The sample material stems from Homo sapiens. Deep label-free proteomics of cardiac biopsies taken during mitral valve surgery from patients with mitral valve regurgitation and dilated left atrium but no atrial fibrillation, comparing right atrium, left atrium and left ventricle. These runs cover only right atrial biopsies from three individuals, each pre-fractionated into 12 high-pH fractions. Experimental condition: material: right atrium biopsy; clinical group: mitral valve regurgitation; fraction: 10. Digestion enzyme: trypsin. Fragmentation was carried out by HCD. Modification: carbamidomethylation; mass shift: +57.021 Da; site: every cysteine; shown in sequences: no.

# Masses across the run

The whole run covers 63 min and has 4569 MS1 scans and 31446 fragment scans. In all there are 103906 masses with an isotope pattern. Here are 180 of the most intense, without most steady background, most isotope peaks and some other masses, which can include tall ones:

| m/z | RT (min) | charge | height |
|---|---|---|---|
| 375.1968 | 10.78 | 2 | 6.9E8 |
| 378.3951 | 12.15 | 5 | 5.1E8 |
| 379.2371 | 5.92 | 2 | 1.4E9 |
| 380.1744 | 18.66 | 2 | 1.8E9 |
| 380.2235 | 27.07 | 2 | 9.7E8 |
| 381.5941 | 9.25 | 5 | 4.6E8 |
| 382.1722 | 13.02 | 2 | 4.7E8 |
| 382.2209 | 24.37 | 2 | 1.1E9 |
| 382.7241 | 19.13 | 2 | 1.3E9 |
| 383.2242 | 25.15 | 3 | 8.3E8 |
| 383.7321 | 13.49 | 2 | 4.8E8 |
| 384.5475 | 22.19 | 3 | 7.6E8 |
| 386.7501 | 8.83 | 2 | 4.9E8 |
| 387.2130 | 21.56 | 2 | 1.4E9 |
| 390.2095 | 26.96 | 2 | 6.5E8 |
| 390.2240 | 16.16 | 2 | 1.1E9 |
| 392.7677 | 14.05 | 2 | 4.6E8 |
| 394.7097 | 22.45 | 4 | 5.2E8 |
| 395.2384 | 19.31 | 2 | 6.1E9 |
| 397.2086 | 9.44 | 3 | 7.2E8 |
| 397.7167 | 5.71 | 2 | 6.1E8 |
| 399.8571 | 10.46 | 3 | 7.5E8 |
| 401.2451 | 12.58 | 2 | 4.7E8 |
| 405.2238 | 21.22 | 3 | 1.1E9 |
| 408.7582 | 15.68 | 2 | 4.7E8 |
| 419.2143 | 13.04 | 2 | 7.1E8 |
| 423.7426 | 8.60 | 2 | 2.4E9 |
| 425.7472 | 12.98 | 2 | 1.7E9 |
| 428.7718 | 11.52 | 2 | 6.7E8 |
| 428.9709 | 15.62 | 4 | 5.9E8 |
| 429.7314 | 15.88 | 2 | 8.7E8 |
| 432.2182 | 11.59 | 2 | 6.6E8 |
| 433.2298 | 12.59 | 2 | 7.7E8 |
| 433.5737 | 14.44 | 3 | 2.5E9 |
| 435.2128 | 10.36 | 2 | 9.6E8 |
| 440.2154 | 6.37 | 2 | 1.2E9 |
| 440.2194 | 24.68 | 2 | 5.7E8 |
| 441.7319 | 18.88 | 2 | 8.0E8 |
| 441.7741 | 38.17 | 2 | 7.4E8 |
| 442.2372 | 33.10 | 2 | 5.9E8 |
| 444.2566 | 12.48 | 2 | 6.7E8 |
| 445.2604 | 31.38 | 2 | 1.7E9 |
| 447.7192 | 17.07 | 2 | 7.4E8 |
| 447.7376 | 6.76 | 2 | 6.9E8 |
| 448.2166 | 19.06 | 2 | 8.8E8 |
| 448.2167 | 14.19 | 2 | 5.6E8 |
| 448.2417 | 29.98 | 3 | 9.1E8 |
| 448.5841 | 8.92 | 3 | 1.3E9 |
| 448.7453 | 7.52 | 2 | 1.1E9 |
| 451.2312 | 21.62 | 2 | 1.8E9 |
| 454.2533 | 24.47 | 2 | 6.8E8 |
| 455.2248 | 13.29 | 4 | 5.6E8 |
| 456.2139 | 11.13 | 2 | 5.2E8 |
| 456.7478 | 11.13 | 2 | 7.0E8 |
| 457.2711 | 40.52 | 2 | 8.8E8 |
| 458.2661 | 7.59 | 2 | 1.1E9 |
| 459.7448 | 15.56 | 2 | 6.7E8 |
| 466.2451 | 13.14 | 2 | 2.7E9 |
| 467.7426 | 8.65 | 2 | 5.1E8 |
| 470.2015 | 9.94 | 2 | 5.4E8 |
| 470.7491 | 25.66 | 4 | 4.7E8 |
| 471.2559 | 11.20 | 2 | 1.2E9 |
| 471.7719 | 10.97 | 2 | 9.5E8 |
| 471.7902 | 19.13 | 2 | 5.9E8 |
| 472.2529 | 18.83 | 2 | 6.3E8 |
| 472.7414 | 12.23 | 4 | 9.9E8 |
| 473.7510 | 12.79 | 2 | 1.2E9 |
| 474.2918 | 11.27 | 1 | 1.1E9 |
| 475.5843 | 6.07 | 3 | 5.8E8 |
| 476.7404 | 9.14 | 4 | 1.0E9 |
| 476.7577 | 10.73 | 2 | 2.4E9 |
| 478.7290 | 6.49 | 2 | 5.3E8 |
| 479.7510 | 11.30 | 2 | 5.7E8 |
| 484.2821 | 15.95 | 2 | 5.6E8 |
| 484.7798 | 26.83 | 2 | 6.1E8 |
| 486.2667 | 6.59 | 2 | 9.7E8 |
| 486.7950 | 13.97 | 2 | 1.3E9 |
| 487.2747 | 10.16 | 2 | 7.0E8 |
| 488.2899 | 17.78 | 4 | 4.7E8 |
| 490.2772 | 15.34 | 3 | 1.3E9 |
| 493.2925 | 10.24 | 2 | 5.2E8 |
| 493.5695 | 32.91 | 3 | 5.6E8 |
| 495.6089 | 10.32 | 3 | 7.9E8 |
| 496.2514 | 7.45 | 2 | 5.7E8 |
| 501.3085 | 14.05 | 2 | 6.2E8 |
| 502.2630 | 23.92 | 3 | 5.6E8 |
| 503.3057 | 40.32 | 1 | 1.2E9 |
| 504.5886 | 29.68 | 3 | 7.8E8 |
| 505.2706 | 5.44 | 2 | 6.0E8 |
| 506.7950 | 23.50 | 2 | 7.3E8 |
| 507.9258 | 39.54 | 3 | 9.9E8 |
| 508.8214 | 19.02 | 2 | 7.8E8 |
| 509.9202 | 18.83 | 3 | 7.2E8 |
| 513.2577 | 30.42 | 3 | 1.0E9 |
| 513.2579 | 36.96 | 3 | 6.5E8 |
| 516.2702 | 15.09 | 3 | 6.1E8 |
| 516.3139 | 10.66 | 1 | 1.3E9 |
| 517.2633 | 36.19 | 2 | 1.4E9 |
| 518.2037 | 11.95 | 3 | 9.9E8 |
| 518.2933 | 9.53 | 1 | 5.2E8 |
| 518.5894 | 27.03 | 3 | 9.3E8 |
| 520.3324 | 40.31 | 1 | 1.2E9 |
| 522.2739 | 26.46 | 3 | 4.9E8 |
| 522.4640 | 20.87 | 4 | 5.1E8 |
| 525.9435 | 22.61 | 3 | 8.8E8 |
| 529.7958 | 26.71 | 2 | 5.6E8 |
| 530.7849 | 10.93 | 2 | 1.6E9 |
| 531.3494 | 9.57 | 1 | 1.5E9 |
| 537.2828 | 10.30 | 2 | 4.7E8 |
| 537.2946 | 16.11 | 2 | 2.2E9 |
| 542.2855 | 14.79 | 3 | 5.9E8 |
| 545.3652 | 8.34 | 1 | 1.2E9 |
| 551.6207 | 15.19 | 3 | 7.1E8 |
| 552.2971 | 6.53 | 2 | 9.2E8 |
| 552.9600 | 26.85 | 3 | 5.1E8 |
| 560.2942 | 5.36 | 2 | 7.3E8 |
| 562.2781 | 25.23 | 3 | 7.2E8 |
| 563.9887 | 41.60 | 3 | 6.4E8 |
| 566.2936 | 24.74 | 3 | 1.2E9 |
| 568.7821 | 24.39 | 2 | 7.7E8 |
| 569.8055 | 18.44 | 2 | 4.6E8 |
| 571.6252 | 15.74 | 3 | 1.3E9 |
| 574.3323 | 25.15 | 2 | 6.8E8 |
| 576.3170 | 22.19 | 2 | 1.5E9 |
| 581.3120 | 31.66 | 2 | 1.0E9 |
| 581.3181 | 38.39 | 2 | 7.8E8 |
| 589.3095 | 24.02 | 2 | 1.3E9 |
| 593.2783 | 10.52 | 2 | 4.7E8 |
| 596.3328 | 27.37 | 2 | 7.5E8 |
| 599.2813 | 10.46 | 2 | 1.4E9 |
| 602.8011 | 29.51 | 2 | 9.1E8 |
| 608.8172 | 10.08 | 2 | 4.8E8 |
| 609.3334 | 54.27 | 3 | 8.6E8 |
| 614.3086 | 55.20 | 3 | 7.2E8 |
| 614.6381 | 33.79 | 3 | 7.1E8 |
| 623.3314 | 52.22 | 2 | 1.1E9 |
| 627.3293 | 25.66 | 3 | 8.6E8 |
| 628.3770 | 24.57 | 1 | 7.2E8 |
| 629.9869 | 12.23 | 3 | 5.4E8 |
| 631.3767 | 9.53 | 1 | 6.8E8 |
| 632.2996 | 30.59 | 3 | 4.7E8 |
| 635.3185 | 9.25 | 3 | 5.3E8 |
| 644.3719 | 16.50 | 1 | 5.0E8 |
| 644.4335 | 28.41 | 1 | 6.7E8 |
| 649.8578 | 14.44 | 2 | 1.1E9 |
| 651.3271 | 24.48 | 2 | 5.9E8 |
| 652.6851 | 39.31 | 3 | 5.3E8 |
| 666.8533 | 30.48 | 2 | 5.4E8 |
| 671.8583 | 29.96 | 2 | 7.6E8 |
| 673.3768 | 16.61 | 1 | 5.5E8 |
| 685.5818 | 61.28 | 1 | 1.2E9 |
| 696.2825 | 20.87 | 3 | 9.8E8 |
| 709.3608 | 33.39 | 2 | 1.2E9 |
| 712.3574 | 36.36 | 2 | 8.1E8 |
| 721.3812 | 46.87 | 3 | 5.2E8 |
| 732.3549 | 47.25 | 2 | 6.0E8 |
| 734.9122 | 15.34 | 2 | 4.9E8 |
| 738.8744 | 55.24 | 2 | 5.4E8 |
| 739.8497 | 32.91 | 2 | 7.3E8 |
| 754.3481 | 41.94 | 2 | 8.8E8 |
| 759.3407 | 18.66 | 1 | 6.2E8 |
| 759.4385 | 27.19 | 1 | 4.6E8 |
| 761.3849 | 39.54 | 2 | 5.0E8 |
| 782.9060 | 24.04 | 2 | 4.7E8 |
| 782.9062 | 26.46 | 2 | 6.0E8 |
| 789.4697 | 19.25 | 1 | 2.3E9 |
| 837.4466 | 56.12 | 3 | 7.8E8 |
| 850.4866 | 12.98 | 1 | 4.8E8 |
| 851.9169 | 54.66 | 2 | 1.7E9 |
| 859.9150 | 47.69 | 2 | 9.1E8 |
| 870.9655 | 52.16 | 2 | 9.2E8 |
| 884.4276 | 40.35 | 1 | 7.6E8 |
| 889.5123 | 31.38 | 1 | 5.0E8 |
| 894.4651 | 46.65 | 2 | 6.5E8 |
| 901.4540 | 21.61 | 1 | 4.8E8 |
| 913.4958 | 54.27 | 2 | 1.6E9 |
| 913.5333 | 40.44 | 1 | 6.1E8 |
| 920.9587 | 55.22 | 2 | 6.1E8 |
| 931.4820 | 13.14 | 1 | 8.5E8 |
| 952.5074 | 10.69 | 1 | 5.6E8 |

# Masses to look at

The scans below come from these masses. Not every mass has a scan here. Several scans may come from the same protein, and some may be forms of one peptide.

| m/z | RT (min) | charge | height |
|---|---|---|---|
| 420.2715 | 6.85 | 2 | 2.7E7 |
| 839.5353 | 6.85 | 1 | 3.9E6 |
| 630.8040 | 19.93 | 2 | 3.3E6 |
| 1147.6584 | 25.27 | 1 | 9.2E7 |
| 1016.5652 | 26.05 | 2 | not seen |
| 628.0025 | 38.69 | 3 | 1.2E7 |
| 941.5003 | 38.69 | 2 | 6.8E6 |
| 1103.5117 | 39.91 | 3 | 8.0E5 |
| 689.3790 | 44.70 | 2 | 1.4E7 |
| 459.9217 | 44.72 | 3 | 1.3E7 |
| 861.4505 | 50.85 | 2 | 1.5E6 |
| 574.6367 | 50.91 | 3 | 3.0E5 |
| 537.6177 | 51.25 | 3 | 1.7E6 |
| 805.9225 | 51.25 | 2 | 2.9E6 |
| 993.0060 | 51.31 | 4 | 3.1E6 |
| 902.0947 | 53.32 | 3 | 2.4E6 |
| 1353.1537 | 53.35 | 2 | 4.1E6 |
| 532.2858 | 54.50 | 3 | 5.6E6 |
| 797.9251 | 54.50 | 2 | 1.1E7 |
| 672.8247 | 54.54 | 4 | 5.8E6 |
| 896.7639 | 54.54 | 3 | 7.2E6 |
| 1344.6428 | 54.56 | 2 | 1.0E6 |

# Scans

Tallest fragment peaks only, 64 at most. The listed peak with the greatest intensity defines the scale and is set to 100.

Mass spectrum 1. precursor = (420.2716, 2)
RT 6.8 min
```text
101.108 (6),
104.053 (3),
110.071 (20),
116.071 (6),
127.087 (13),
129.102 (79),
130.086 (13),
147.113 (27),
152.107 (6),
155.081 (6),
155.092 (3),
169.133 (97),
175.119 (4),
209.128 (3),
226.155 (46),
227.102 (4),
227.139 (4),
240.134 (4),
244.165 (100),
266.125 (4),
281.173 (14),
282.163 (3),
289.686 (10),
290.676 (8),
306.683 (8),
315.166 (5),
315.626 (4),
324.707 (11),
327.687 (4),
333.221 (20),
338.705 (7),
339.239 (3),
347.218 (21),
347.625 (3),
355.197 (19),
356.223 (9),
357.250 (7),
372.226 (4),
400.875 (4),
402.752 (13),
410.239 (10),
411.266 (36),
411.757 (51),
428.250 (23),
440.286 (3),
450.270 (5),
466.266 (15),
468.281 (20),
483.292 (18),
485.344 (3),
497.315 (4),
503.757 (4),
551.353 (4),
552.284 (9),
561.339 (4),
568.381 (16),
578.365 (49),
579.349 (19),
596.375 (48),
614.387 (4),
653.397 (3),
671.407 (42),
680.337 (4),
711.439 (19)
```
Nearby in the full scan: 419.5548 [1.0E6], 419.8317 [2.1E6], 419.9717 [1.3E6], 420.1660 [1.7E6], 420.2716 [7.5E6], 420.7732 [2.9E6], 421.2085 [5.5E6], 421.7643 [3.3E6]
Plausible peptides:
1. EKPKLPK	0.90
Annotated peaks: 101.108 is imm(K), 129.102 is y1-H2O, 130.086 is y1-NH3, 147.113 is y1, 226.155 is y2-H2O, 227.139 is y2-NH3, 240.134 is b2-H2O, 244.165 is y2, 289.686 is b5-H2O^2+, 338.705 is b6-NH3^2+, 339.239 is y3-H2O, 347.218 is b6^2+, 355.197 is b3, 357.250 is y3, 411.266 is p-H2O^2+, 411.757 is p-NH3^2+, 466.266 is b4-NH3, 483.292 is b4, 485.344 is y4, 568.381 is a5, 578.365 is b5-H2O, 579.349 is b5-NH3, 596.375 is b5

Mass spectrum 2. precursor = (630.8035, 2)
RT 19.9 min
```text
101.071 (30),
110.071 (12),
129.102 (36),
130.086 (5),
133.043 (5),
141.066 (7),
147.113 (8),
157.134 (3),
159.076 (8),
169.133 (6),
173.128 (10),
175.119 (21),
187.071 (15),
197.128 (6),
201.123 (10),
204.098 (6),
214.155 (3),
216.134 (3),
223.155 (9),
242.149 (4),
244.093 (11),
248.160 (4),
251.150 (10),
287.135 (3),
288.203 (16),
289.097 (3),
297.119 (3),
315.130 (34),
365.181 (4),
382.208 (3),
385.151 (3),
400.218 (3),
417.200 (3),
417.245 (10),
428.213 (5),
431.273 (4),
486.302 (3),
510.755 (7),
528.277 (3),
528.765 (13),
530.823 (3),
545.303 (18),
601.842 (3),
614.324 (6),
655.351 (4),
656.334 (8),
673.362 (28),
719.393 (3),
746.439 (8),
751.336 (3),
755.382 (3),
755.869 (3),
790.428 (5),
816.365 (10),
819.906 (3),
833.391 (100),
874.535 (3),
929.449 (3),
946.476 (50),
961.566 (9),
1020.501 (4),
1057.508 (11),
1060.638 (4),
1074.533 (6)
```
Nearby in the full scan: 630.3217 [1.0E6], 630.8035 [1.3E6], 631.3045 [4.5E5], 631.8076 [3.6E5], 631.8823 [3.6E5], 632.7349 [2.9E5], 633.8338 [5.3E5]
Plausible peptides:
1. ADQLCQQELR	0.99
Annotated peaks: 101.071 is imm(Q), 133.043 is imm(C(cam)), 159.076 is a2, 175.119 is y1, 187.071 is b2, 214.155 is int. QL-CO, 242.149 is int. QL, 244.093 is int. DQ, 287.135 is a3, 288.203 is y2, 289.097 is int. CQ, 297.119 is b3-H2O, 315.130 is b3, 400.218 is y3-NH3, 417.200 is y6^2+, 417.245 is y3, 428.213 is b4, 528.277 is y4-NH3, 528.765 is y8-H2O^2+, 545.303 is y4, 655.351 is y5-H2O, 656.334 is y5-NH3, 673.362 is y5, 816.365 is y6-NH3, 833.391 is y6, 929.449 is y7-NH3, 946.476 is y7, 1057.508 is y8-NH3, 1074.533 is y8

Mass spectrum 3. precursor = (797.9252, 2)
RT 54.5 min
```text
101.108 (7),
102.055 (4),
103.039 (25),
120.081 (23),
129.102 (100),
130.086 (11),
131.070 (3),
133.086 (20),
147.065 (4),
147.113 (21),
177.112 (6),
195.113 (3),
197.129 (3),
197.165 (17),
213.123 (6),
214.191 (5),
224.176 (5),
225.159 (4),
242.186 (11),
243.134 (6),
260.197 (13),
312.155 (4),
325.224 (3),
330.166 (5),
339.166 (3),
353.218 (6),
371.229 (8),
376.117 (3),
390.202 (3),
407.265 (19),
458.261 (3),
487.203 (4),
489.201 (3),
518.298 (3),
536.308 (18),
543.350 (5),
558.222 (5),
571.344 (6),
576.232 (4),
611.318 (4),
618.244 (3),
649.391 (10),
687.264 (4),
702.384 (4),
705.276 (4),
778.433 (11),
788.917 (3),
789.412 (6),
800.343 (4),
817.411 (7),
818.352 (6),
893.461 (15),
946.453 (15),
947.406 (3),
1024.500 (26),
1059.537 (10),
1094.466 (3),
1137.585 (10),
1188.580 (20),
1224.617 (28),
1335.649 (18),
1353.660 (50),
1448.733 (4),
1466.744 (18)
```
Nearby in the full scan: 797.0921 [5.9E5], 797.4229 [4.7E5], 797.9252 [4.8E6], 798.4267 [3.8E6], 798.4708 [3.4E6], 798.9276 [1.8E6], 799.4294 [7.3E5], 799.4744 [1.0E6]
Plausible peptides:
1. KIESLMDEIEFLK	0.99
Annotated peaks: 101.108 is a1, 102.055 is imm(E), 120.081 is imm(F), 129.102 is y1-H2O, 130.086 is y1-NH3, 147.113 is y1, 214.191 is a2, 224.176 is b2-H2O, 225.159 is b2-NH3, 242.186 is b2, 243.134 is int. IE, 260.197 is y2, 312.155 is int. IES-H2O, 330.166 is int. IES, 353.218 is b3-H2O, 371.229 is b3, 376.117 is int. MDE, 390.202 is int. IEF, 407.265 is y3, 458.261 is b4, 487.203 is int. DEIE, 489.201 is int. LMDE, 518.298 is y4-H2O, 536.308 is y4, 543.350 is a5, 571.344 is b5, 649.391 is y5, 702.384 is b6, 778.433 is y6, 788.917 is p-H2O^2+, 789.412 is p-NH3^2+, 817.411 is b7, 893.461 is y7, 946.453 is b8, 1024.500 is y8, 1059.537 is b9, 1137.585 is y9, 1188.580 is b10, 1224.617 is y10, 1335.649 is b11, 1353.660 is y11, 1448.733 is b12, 1466.744 is y12

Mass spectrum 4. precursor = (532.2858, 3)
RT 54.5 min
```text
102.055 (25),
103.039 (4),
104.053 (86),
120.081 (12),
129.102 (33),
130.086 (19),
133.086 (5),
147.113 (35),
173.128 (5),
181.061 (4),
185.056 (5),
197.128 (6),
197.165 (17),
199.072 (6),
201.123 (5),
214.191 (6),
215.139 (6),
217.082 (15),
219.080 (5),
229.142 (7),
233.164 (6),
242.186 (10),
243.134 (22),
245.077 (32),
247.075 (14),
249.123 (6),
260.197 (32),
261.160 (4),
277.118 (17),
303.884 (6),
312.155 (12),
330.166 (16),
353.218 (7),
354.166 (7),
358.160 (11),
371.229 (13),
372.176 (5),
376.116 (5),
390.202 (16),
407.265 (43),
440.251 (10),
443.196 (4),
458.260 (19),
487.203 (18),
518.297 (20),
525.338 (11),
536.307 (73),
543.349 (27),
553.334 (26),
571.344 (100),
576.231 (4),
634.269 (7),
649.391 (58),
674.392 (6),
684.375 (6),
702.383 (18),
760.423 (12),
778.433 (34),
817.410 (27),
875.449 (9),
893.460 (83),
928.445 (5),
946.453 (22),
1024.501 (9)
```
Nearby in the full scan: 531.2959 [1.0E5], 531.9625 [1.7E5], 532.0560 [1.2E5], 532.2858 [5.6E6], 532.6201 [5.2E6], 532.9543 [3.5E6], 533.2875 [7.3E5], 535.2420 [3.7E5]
Same neutral mass as scan 3, in a different charge state and at about the same time. Recurring here: that scan's y1, y2, y3, y4, y5, y6, y7 and y8.
Plausible peptides:
1. KIESLMDEIEFLK	0.99
Annotated peaks: 102.055 is imm(E), 104.053 is imm(M), 120.081 is imm(F), 129.102 is y1-H2O, 130.086 is y1-NH3, 147.113 is y1, 173.128 is int. SL-CO, 199.072 is int. ES-H2O, 201.123 is int. SL, 214.191 is a2, 215.139 is int. IE-CO, 217.082 is int. ES, 219.080 is int. MD-CO, 233.164 is int. FL-CO, 242.186 is b2, 243.134 is int. IE, 245.077 is int. DE, 247.075 is int. MD, 249.123 is int. EF-CO, 260.197 is y2, 261.160 is int. FL, 277.118 is int. EF, 312.155 is int. IES-H2O, 330.166 is int. IES, 353.218 is b3-H2O, 354.166 is int. EIE-H2O, 358.160 is int. DEI, 371.229 is b3, 372.176 is int. EIE, 376.116 is int. MDE, 390.202 is int. IEF, 407.265 is y3, 440.251 is b4-H2O, 458.260 is b4, 487.203 is int. DEIE, 518.297 is y4-H2O, 536.307 is y4, 543.349 is a5, 553.334 is b5-H2O, 571.344 is b5, 649.391 is y5, 674.392 is a6, 684.375 is b6-H2O, 702.383 is b6, 760.423 is y6-H2O, 778.433 is y6, 817.410 is b7, 875.449 is y7-H2O, 893.460 is y7, 928.445 is b8-H2O, 946.453 is b8, 1024.501 is y8

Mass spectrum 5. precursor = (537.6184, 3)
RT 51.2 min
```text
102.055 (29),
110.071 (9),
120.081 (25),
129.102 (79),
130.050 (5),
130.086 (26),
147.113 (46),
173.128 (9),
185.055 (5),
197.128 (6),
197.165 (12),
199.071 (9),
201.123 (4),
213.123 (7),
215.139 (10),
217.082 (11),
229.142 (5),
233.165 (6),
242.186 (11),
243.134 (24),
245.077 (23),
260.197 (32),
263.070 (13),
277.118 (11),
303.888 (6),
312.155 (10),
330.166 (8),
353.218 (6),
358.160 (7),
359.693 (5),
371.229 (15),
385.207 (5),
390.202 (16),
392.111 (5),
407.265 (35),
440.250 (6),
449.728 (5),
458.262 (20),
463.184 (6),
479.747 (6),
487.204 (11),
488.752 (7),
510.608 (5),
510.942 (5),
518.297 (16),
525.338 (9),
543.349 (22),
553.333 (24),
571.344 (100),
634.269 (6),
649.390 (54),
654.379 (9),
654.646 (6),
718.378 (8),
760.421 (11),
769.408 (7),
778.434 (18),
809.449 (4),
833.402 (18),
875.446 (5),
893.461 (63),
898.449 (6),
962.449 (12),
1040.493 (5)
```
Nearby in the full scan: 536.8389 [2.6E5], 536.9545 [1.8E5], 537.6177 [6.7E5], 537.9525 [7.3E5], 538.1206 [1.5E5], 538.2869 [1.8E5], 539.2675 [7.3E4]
Relative to scan 3, the neutral mass is about 16.00 Da heavier. Shared peaks include scan 3's b4, b5, y1, y2, y3, y5, y6 and y7. Moved by the same mass: that scan's b6 to 718.378, b7 to 833.402, b8 to 962.449, y8 to 1040.493.
Plausible peptides:
1. KIESLM[Oxidation]DEIEFLK	0.99
Annotated peaks: 102.055 is imm(E), 120.081 is imm(F), 129.102 is y1-H2O, 130.086 is y1-NH3, 147.113 is y1, 173.128 is int. SL-CO, 199.071 is int. ES-H2O, 201.123 is int. SL, 215.139 is int. IE-CO, 217.082 is int. ES, 242.186 is b2, 243.134 is int. IE, 245.077 is int. DE, 260.197 is y2, 263.070 is int. M[Oxidation]D, 277.118 is int. EF, 312.155 is int. IES-H2O, 330.166 is int. IES, 353.218 is b3-H2O, 358.160 is int. DEI, 359.693 is b6^2+, 371.229 is b3, 390.202 is int. IEF, 392.111 is int. M[Oxidation]DE, 407.265 is y3, 440.250 is b4-H2O, 458.262 is b4, 463.184 is int. SLM[Oxidation]D, 487.204 is int. DEIE, 518.297 is y4-H2O, 543.349 is a5, 553.333 is b5-H2O, 571.344 is b5, 649.390 is y5, 654.379 is b6-CH4SO, 718.378 is b6, 760.421 is y6-H2O, 769.408 is b7-CH4SO, 778.434 is y6, 833.402 is b7, 875.446 is y7-H2O, 893.461 is y7, 898.449 is b8-CH4SO, 962.449 is b8, 1040.493 is y8

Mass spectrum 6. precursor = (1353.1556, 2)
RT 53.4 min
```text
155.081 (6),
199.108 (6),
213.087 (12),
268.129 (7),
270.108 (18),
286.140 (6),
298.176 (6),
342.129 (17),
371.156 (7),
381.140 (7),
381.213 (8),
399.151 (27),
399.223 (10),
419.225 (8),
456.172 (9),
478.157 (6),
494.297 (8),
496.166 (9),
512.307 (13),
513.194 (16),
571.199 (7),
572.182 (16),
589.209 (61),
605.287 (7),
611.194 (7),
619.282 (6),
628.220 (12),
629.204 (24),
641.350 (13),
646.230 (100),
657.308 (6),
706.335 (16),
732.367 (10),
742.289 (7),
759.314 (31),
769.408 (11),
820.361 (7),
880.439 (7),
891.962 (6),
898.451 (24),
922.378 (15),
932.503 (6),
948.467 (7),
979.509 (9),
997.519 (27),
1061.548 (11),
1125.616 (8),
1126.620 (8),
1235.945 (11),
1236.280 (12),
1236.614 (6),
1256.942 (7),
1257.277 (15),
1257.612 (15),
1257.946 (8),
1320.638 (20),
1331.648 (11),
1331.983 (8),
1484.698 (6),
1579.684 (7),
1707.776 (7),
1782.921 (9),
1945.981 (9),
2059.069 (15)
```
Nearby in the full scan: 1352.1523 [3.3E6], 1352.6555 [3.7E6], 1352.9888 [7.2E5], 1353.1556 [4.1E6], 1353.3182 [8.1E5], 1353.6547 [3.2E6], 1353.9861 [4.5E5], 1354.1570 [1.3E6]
Plausible peptides:
1. TLLHDM[Oxidation]DAGHLSFVEEVFENQTR picked at isotope +1	0.60
2. VQSSFMVSLGVSERAEYHGKNHSR	0.15
3. anything else	0.25
Annotated peaks for the first candidate: 1320.638 is p-CH4SO^2+, 1484.698 is y12

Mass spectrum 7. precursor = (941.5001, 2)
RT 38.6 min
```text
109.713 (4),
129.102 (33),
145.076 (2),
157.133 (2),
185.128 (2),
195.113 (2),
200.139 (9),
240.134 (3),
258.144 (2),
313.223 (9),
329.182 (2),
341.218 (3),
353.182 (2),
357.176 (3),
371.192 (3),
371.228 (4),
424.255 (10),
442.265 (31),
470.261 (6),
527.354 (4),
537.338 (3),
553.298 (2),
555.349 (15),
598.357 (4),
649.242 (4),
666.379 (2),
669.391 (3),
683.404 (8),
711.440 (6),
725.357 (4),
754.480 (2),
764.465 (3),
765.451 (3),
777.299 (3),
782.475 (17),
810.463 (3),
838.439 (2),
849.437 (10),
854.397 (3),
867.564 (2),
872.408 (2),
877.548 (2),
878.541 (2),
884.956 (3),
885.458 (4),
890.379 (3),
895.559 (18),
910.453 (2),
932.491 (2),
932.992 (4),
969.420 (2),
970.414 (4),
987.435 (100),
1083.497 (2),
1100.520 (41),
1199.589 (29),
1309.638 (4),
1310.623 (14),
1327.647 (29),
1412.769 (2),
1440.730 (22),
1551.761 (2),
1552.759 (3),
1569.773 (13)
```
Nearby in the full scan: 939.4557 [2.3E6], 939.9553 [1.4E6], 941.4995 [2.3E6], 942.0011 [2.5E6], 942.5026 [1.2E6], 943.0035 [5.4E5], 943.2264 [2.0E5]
Plausible peptides:
1. IAKEIQVIPLQRDDED	0.99
Annotated peaks: 157.133 is a2, 185.128 is b2, 200.139 is int. AK, 240.134 is int. KE-H2O, 258.144 is int. KE, 313.223 is b3, 329.182 is int. AKE, 341.218 is int. IQV, 353.182 is int. EIQ-H2O, 371.192 is int. EIQ, 371.228 is int. KEI, 424.255 is b4-H2O, 442.265 is b4, 470.261 is int. EIQV, 527.354 is a5, 537.338 is b5-H2O, 555.349 is b5, 649.242 is y5, 666.379 is b6-NH3, 683.404 is b6, 725.357 is int. PLQRDD, 754.480 is a7, 764.465 is b7-H2O, 765.451 is b7-NH3, 777.299 is y6, 782.475 is b7, 810.463 is b14^2+, 849.437 is y14^2+, 867.564 is a8, 877.548 is b8-H2O, 878.541 is b8-NH3, 884.956 is y15^2+, 885.458 is y15^2+ 13C, 890.379 is y7, 895.559 is b8, 932.491 is p-H2O^2+, 932.992 is p-NH3^2+, 969.420 is y8-H2O, 970.414 is y8-NH3, 987.435 is y8, 1083.497 is y9-NH3, 1100.520 is y9, 1199.589 is y10, 1309.638 is y11-H2O, 1310.623 is y11-NH3, 1327.647 is y11, 1440.730 is y12, 1551.761 is y13-H2O, 1552.759 is y13-NH3, 1569.773 is y13

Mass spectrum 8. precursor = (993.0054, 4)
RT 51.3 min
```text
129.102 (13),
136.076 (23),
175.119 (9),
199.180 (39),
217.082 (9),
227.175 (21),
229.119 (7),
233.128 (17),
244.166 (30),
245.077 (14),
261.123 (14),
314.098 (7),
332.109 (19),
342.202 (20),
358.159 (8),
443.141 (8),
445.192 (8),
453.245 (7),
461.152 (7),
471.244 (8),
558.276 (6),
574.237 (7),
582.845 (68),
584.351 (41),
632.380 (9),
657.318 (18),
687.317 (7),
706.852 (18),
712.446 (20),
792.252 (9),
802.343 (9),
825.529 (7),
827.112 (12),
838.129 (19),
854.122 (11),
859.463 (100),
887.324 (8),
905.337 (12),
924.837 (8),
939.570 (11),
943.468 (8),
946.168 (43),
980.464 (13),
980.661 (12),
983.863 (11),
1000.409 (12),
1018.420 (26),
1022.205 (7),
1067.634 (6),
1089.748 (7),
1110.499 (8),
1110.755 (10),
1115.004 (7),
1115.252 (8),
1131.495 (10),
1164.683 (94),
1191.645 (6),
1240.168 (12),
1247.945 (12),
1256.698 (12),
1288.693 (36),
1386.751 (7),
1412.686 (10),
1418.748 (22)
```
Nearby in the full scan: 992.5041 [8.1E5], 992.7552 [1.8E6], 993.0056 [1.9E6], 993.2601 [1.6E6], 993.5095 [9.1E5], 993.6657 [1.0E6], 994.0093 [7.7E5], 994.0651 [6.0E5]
Plausible peptides:
1. ILDESEDTDLPYPPPQREANIYM[Oxidation]VPQNIKPALQR picked at isotope +2	0.95
Annotated peaks: 136.076 is imm(Y), 175.119 is y1, 199.180 is a2, 217.082 is int. ES, 227.175 is b2, 229.119 is int. LD, 233.128 is int. PY-CO, 245.077 is int. DE, 261.123 is int. PY, 314.098 is int. DES-H2O, 332.109 is int. DES, 342.202 is b3, 358.159 is int. LDE, 445.192 is int. LDES, 453.245 is int. PQNI, 461.152 is int. DESE, 471.244 is b4, 558.276 is b5, 582.845 is y10^2+, 584.351 is y5, 632.380 is y11^2+, 687.317 is b6, 712.446 is y6, 802.343 is b7, 825.529 is y7, 827.112 is y21^3+, 859.463 is y22^3+, 939.570 is y8, 946.168 is y24^3+, 983.863 is y25^3+, 1000.409 is b9-H2O, 1018.420 is b9, 1022.205 is y26^3+, 1067.634 is y9, 1131.495 is b10, 1164.683 is y10, 1191.645 is y20^2+, 1240.168 is y21^2+, 1256.698 is y22-CH4SO^2+, 1288.693 is y22^2+, 1386.751 is y24-CH4SO^2+, 1418.748 is y24^2+

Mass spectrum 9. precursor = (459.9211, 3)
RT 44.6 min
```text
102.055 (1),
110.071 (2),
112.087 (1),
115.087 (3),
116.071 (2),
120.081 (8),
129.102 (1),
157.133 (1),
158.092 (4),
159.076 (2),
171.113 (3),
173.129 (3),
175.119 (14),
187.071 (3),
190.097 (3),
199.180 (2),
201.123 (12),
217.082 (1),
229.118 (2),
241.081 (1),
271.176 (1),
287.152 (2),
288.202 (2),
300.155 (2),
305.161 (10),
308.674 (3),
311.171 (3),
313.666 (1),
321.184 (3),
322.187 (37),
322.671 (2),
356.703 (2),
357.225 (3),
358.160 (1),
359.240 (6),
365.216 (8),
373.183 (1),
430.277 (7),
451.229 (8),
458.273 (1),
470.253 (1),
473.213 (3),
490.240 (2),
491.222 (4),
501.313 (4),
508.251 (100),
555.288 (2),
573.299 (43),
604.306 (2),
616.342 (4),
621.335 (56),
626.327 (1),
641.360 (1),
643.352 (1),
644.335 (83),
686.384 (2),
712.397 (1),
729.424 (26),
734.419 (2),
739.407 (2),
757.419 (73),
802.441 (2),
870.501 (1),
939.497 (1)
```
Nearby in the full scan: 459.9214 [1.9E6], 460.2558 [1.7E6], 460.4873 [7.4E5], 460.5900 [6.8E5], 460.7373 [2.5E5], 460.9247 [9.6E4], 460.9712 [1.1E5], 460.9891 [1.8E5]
Plausible peptides:
1. SLRTDALLGEFR	0.99
Annotated peaks: 102.055 is imm(E), 112.087 is imm(R-NH3), 120.081 is imm(F), 158.092 is y1-NH3, 159.076 is int. DA-CO, 171.113 is int. LG, 173.129 is a2, 175.119 is y1, 187.071 is int. DA, 201.123 is b2, 217.082 is int. TD, 287.152 is b5^2+, 300.155 is int. DAL, 305.161 is y2-NH3, 311.171 is y5^2+, 313.666 is b6-H2O^2+, 322.187 is y2, 322.671 is b6^2+, 357.225 is b3, 373.183 is int. RTD, 430.277 is a4, 451.229 is y3, 458.273 is b4, 490.240 is y4-H2O, 491.222 is y4-NH3, 508.251 is y4, 555.288 is b5-H2O, 573.299 is b5, 604.306 is y5-NH3, 616.342 is a6, 621.335 is y5, 626.327 is b6-H2O, 644.335 is b6, 729.424 is a7, 734.419 is y6, 739.407 is b7-H2O, 757.419 is b7, 870.501 is b8

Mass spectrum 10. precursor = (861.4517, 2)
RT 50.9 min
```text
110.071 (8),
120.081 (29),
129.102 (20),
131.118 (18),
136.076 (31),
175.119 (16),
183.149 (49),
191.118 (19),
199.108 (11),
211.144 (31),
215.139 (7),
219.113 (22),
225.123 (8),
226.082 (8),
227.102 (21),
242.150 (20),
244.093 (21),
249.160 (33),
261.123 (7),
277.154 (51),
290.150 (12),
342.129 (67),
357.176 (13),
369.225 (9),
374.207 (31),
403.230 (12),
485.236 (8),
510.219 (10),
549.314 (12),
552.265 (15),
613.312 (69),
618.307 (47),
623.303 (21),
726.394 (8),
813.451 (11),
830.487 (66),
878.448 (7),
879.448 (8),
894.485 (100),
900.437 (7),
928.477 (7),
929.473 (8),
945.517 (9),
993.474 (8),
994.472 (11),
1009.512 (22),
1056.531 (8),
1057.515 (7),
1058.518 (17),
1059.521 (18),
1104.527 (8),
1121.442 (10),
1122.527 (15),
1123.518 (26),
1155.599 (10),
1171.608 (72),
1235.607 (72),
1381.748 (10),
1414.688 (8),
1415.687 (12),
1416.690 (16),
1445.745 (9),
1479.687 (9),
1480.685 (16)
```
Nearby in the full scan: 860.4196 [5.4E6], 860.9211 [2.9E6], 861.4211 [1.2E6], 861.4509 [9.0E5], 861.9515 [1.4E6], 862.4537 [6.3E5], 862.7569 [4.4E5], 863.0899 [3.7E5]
Plausible peptides:
1. IYPLPEDPAIPM[Oxidation]PPR	0.99
Annotated peaks: 136.076 is imm(Y), 175.119 is y1, 249.160 is a2, 277.154 is b2, 342.129 is int. PED, 369.225 is y3, 374.207 is b3, 510.219 is int. PEDPA, 549.314 is y5-CH4SO, 552.265 is int. PLPED, 613.312 is y5, 618.307 is y11^2+, 623.303 is int. PEDPAI, 726.394 is y6, 830.487 is y8-CH4SO, 894.485 is y8, 945.517 is y9-CH4SO, 1009.512 is y9, 1171.608 is y11-CH4SO, 1235.607 is y11, 1381.748 is y13-CH4SO, 1445.745 is y13

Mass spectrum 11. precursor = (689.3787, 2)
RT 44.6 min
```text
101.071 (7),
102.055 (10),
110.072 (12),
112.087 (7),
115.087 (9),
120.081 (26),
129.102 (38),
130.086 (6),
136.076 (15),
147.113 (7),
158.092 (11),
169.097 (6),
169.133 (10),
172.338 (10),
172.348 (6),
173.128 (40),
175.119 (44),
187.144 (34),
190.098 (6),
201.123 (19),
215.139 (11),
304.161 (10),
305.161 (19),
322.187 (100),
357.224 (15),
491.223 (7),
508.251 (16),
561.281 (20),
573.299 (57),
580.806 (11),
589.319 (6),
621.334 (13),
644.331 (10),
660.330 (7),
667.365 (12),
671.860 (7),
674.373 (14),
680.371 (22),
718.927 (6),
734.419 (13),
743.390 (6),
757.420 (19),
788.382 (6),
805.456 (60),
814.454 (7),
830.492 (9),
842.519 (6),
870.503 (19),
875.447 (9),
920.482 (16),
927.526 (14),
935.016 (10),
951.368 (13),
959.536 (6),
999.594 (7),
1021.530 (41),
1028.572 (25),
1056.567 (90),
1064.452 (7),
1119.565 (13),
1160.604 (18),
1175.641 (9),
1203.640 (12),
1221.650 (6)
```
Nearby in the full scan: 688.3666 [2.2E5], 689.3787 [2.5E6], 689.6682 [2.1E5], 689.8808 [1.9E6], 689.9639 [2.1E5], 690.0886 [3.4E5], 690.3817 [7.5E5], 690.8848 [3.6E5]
The same neutral mass as scan 9, at another charge and at about the same time. Shared peaks include scan 9's b6, b7, b8, y1, y2, y4, y5 and y6.
Plausible peptides:
1. SLRTDALLGEFR	0.99
Annotated peaks: 102.055 is imm(E), 112.087 is imm(R-NH3), 120.081 is imm(F), 158.092 is y1-NH3, 173.128 is a2, 175.119 is y1, 201.123 is b2, 305.161 is y2-NH3, 322.187 is y2, 357.224 is b3, 491.223 is y4-NH3, 508.251 is y4, 573.299 is b5, 580.806 is y10-NH3^2+, 589.319 is y10^2+, 621.334 is y5, 644.331 is b6, 680.371 is p-H2O^2+, 734.419 is y6, 757.420 is b7, 805.456 is y7, 870.503 is b8, 920.482 is y8, 927.526 is b9, 1021.530 is y9, 1028.572 is a10, 1056.567 is b10, 1160.604 is y10-NH3, 1175.641 is a11, 1203.640 is b11

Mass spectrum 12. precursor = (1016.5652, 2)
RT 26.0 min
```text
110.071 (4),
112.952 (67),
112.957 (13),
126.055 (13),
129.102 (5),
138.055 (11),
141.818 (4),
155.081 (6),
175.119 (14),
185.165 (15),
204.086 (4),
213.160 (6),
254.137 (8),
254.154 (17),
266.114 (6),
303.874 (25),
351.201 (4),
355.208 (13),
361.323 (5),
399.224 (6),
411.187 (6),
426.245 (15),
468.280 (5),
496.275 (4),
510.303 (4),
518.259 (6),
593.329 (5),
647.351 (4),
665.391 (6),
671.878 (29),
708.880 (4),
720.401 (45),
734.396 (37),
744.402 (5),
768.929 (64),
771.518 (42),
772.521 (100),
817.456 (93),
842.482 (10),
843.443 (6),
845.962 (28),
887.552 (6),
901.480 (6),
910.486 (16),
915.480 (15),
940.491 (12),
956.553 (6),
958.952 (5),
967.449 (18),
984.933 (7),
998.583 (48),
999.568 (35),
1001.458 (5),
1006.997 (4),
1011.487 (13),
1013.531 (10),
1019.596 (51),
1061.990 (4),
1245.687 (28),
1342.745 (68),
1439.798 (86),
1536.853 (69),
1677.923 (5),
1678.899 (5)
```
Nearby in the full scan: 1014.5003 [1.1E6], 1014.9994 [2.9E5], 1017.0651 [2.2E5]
Plausible peptides:
1. LVEGPPPPPEPPKTAVAHAK	0.99
Annotated peaks: 110.071 is imm(H), 129.102 is y1-H2O, 155.081 is int. GP, 185.165 is a2, 213.160 is b2, 355.208 is y3, 399.224 is b4, 426.245 is y4, 468.280 is a5, 496.275 is b5, 510.303 is y10^2+, 518.259 is int. PPPPE, 593.329 is b6, 671.878 is y13^2+, 720.401 is y14^2+, 768.929 is y15^2+, 817.456 is y16^2+, 845.962 is y17^2+, 901.480 is y18-H2O^2+, 910.486 is y18^2+, 1013.531 is b10, 1019.596 is y10, 1245.687 is y12, 1342.745 is y13, 1439.798 is y14, 1536.853 is y15, 1677.923 is b17

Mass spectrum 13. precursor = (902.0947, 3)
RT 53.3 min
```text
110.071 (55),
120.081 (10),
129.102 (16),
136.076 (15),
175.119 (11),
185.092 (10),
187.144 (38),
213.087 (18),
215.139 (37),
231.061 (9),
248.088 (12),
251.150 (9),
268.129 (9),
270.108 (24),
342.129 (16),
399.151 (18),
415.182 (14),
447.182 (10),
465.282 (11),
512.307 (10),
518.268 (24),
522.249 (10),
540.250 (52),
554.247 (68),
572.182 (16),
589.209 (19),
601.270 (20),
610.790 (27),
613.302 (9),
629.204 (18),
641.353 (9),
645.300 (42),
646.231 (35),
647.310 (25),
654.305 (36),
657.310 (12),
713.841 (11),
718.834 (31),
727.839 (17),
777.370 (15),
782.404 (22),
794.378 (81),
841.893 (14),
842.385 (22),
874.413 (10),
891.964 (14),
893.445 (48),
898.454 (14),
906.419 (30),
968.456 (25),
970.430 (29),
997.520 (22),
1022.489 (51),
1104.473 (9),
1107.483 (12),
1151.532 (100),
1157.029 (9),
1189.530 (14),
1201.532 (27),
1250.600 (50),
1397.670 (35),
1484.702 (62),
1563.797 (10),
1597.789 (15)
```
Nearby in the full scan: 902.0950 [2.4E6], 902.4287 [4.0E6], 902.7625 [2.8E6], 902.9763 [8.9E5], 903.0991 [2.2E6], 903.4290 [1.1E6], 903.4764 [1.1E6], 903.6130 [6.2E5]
Plausible peptides:
1. TLLHDM[Oxidation]DAGHLSFVEEVFENQTR	0.99
Annotated peaks: 110.071 is imm(H), 120.081 is imm(F), 175.119 is y1, 187.144 is a2, 215.139 is b2, 251.150 is int. LH, 465.282 is b4, 518.268 is y4, 554.247 is b10^2+, 610.790 is b11^2+, 645.300 is b12-H2O^2+, 647.310 is y5, 654.305 is b12^2+, 718.834 is b13-H2O^2+, 727.839 is b13^2+, 777.370 is b14^2+, 794.378 is y6, 841.893 is b15^2+, 893.445 is y7, 906.419 is b16^2+, 970.430 is b9, 1022.489 is y8, 1107.483 is b10, 1151.532 is y9, 1250.600 is y10, 1397.670 is y11, 1484.702 is y12, 1597.789 is y13

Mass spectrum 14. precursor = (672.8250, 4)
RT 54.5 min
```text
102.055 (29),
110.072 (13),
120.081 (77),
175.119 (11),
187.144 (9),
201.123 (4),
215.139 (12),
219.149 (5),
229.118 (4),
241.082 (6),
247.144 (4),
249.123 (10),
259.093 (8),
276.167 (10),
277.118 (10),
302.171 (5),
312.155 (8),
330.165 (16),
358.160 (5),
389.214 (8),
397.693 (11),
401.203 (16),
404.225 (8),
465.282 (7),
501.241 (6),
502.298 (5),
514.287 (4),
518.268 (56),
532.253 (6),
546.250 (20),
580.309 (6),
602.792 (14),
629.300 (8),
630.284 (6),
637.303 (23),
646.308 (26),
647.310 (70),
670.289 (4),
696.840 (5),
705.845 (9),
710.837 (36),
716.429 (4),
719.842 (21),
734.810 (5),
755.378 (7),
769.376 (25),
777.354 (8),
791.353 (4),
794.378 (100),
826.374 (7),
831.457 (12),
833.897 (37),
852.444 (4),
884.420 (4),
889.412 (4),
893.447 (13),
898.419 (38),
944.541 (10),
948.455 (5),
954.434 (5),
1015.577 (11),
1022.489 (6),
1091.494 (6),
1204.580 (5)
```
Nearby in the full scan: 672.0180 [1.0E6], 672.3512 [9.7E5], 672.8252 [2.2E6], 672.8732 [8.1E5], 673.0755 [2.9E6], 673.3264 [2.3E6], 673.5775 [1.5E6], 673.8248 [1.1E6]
Compared with scan 13, this peptide measures about 15.99 Da lighter. Recurring here: scan 13's b2, b4, y1, y4, y5, y6, y7 and y8. Moved by the same mass, divided by the ion's charge: that scan's b9 to 954.434, b10 to 1091.494, b10^2+ to 546.250, b11^2+ to 602.792, b12^2+ to 646.308.
Plausible peptides:
1. TLLHDMDAGHLSFVEEVFENQTR	0.99
Annotated peaks: 102.055 is imm(E), 110.072 is imm(H), 120.081 is imm(F), 175.119 is y1, 187.144 is a2, 201.123 is int. LS, 215.139 is b2, 219.149 is int. FV-CO, 229.118 is int. VE, 241.082 is int. EE-H2O, 247.144 is int. FV, 249.123 is int. FE-CO, 259.093 is int. EE, 276.167 is y2, 277.118 is int. FE, 358.160 is int. VEE, 397.693 is y6^2+, 404.225 is y3, 465.282 is b4, 501.241 is y4-NH3, 518.268 is y4, 546.250 is b10^2+, 580.309 is b5, 602.792 is b11^2+, 629.300 is y5-H2O, 630.284 is y5-NH3, 637.303 is b12-H2O^2+, 646.308 is b12^2+, 647.310 is y5, 710.837 is b13-H2O^2+, 719.842 is b13^2+, 769.376 is b14^2+, 777.354 is y6-NH3, 794.378 is y6, 826.374 is b7, 833.897 is b15^2+, 889.412 is b16-H2O^2+, 893.447 is y7, 898.419 is b16^2+, 954.434 is b9, 1022.489 is y8, 1091.494 is b10, 1204.580 is b11

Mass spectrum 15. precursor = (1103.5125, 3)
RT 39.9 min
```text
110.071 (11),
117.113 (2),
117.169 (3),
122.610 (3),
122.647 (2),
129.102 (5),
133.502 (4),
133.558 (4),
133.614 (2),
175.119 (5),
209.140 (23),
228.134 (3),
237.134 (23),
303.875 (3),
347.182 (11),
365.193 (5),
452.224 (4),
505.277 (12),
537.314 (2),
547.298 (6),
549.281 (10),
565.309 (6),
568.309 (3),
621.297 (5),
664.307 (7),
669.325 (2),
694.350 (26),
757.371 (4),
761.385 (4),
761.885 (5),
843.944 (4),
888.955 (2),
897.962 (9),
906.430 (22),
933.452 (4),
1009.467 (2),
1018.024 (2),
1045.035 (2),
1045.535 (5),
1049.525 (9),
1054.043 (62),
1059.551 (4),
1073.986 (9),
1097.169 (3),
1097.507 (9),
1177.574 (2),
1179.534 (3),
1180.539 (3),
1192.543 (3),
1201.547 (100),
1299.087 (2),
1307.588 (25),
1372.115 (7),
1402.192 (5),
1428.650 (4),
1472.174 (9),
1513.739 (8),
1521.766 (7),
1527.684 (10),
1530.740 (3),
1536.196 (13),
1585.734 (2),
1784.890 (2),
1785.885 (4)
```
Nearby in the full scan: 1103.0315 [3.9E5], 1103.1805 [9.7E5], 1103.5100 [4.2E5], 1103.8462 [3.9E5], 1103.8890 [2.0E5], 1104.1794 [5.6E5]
Plausible peptides:
1. HVQSLEPDPGTPGSERTEALYYTDDTAMAR picked at isotope +1	0.90
Annotated peaks: 110.071 is imm(H), 175.119 is y1, 209.140 is a2, 228.134 is int. VQ, 237.134 is b2, 347.182 is b3-H2O, 365.193 is b3, 452.224 is b4, 537.314 is a5, 547.298 is b5-H2O, 549.281 is y5, 565.309 is b5, 621.297 is b12-NH3^2+, 664.307 is y6, 694.350 is b6, 906.430 is b8, 1073.986 is y19^2+, 1097.169 is p-H2O^3+, 1097.507 is p-NH3^3+, 1192.543 is y22-H2O^2+, 1201.547 is y22^2+, 1307.588 is y24^2+, 1372.115 is y25^2+, 1428.650 is y26^2+, 1472.174 is y27^2+, 1527.684 is y28-NH3^2+, 1536.196 is y28^2+, 1585.734 is y29^2+

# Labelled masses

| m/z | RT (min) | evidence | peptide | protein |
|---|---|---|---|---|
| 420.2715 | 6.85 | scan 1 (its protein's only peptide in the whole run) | EKPKLPK | SLC38A10 (rests on one peptide) |
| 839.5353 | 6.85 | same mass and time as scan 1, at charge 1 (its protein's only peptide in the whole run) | EKPKLPK | SLC38A10 (rests on one peptide) |
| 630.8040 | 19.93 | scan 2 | ADQLCQQELR | PRPH |
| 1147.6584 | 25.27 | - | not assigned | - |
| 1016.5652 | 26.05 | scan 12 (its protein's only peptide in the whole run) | LVEGPPPPPEPPKTAVAHAK | MRPL22 (rests on one peptide) |
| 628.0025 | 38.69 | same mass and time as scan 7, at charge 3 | IAKEIQVIPLQRDDED | IMPA1 |
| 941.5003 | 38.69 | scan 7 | IAKEIQVIPLQRDDED | IMPA1 |
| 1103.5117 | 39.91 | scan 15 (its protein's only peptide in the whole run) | HVQSLEPDPGTPGSERTEALYYTDDTAMAR picked at isotope +1 | ADPRS (rests on one peptide) |
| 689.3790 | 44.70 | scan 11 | SLRTDALLGEFR | DYSF |
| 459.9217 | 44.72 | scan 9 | SLRTDALLGEFR | DYSF |
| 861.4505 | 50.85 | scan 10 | IYPLPEDPAIPM[Oxidation]PPR | DYSF |
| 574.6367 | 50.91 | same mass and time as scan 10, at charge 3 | IYPLPEDPAIPM[Oxidation]PPR | DYSF |
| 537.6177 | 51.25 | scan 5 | KIESLM[Oxidation]DEIEFLK | PRPH |
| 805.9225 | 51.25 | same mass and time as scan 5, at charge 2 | KIESLM[Oxidation]DEIEFLK | PRPH |
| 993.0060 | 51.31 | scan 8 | ILDESEDTDLPYPPPQREANIYM[Oxidation]VPQNIKPALQR picked at isotope +2 | DYSF |
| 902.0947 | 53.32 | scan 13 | TLLHDM[Oxidation]DAGHLSFVEEVFENQTR | DYSF |
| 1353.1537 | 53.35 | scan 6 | TLLHDM[Oxidation]DAGHLSFVEEVFENQTR picked at isotope +1 (uncertain) | DYSF, if the peptide is right |
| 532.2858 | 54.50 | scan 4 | KIESLMDEIEFLK | PRPH |
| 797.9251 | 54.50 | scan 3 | KIESLMDEIEFLK | PRPH |
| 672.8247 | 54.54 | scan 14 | TLLHDMDAGHLSFVEEVFENQTR | DYSF |
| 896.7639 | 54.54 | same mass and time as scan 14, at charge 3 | TLLHDMDAGHLSFVEEVFENQTR | DYSF |
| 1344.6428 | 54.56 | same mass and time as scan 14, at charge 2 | TLLHDMDAGHLSFVEEVFENQTR | DYSF |

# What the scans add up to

- Scans 2, 3, 4 and 5: 2 peptides of Peripherin (PRPH, P41219). These scans cover residues 140-149 and 217-229 of its 470 residues.
- Scans 8, 9, 10, 11, 13 and 14: 4 peptides of Dysferlin (DYSF, O75923). These scans cover residues 291-302, 937-959, 1298-1331 and 1551-1565 of its 2080 residues. Scan 6 may belong here too.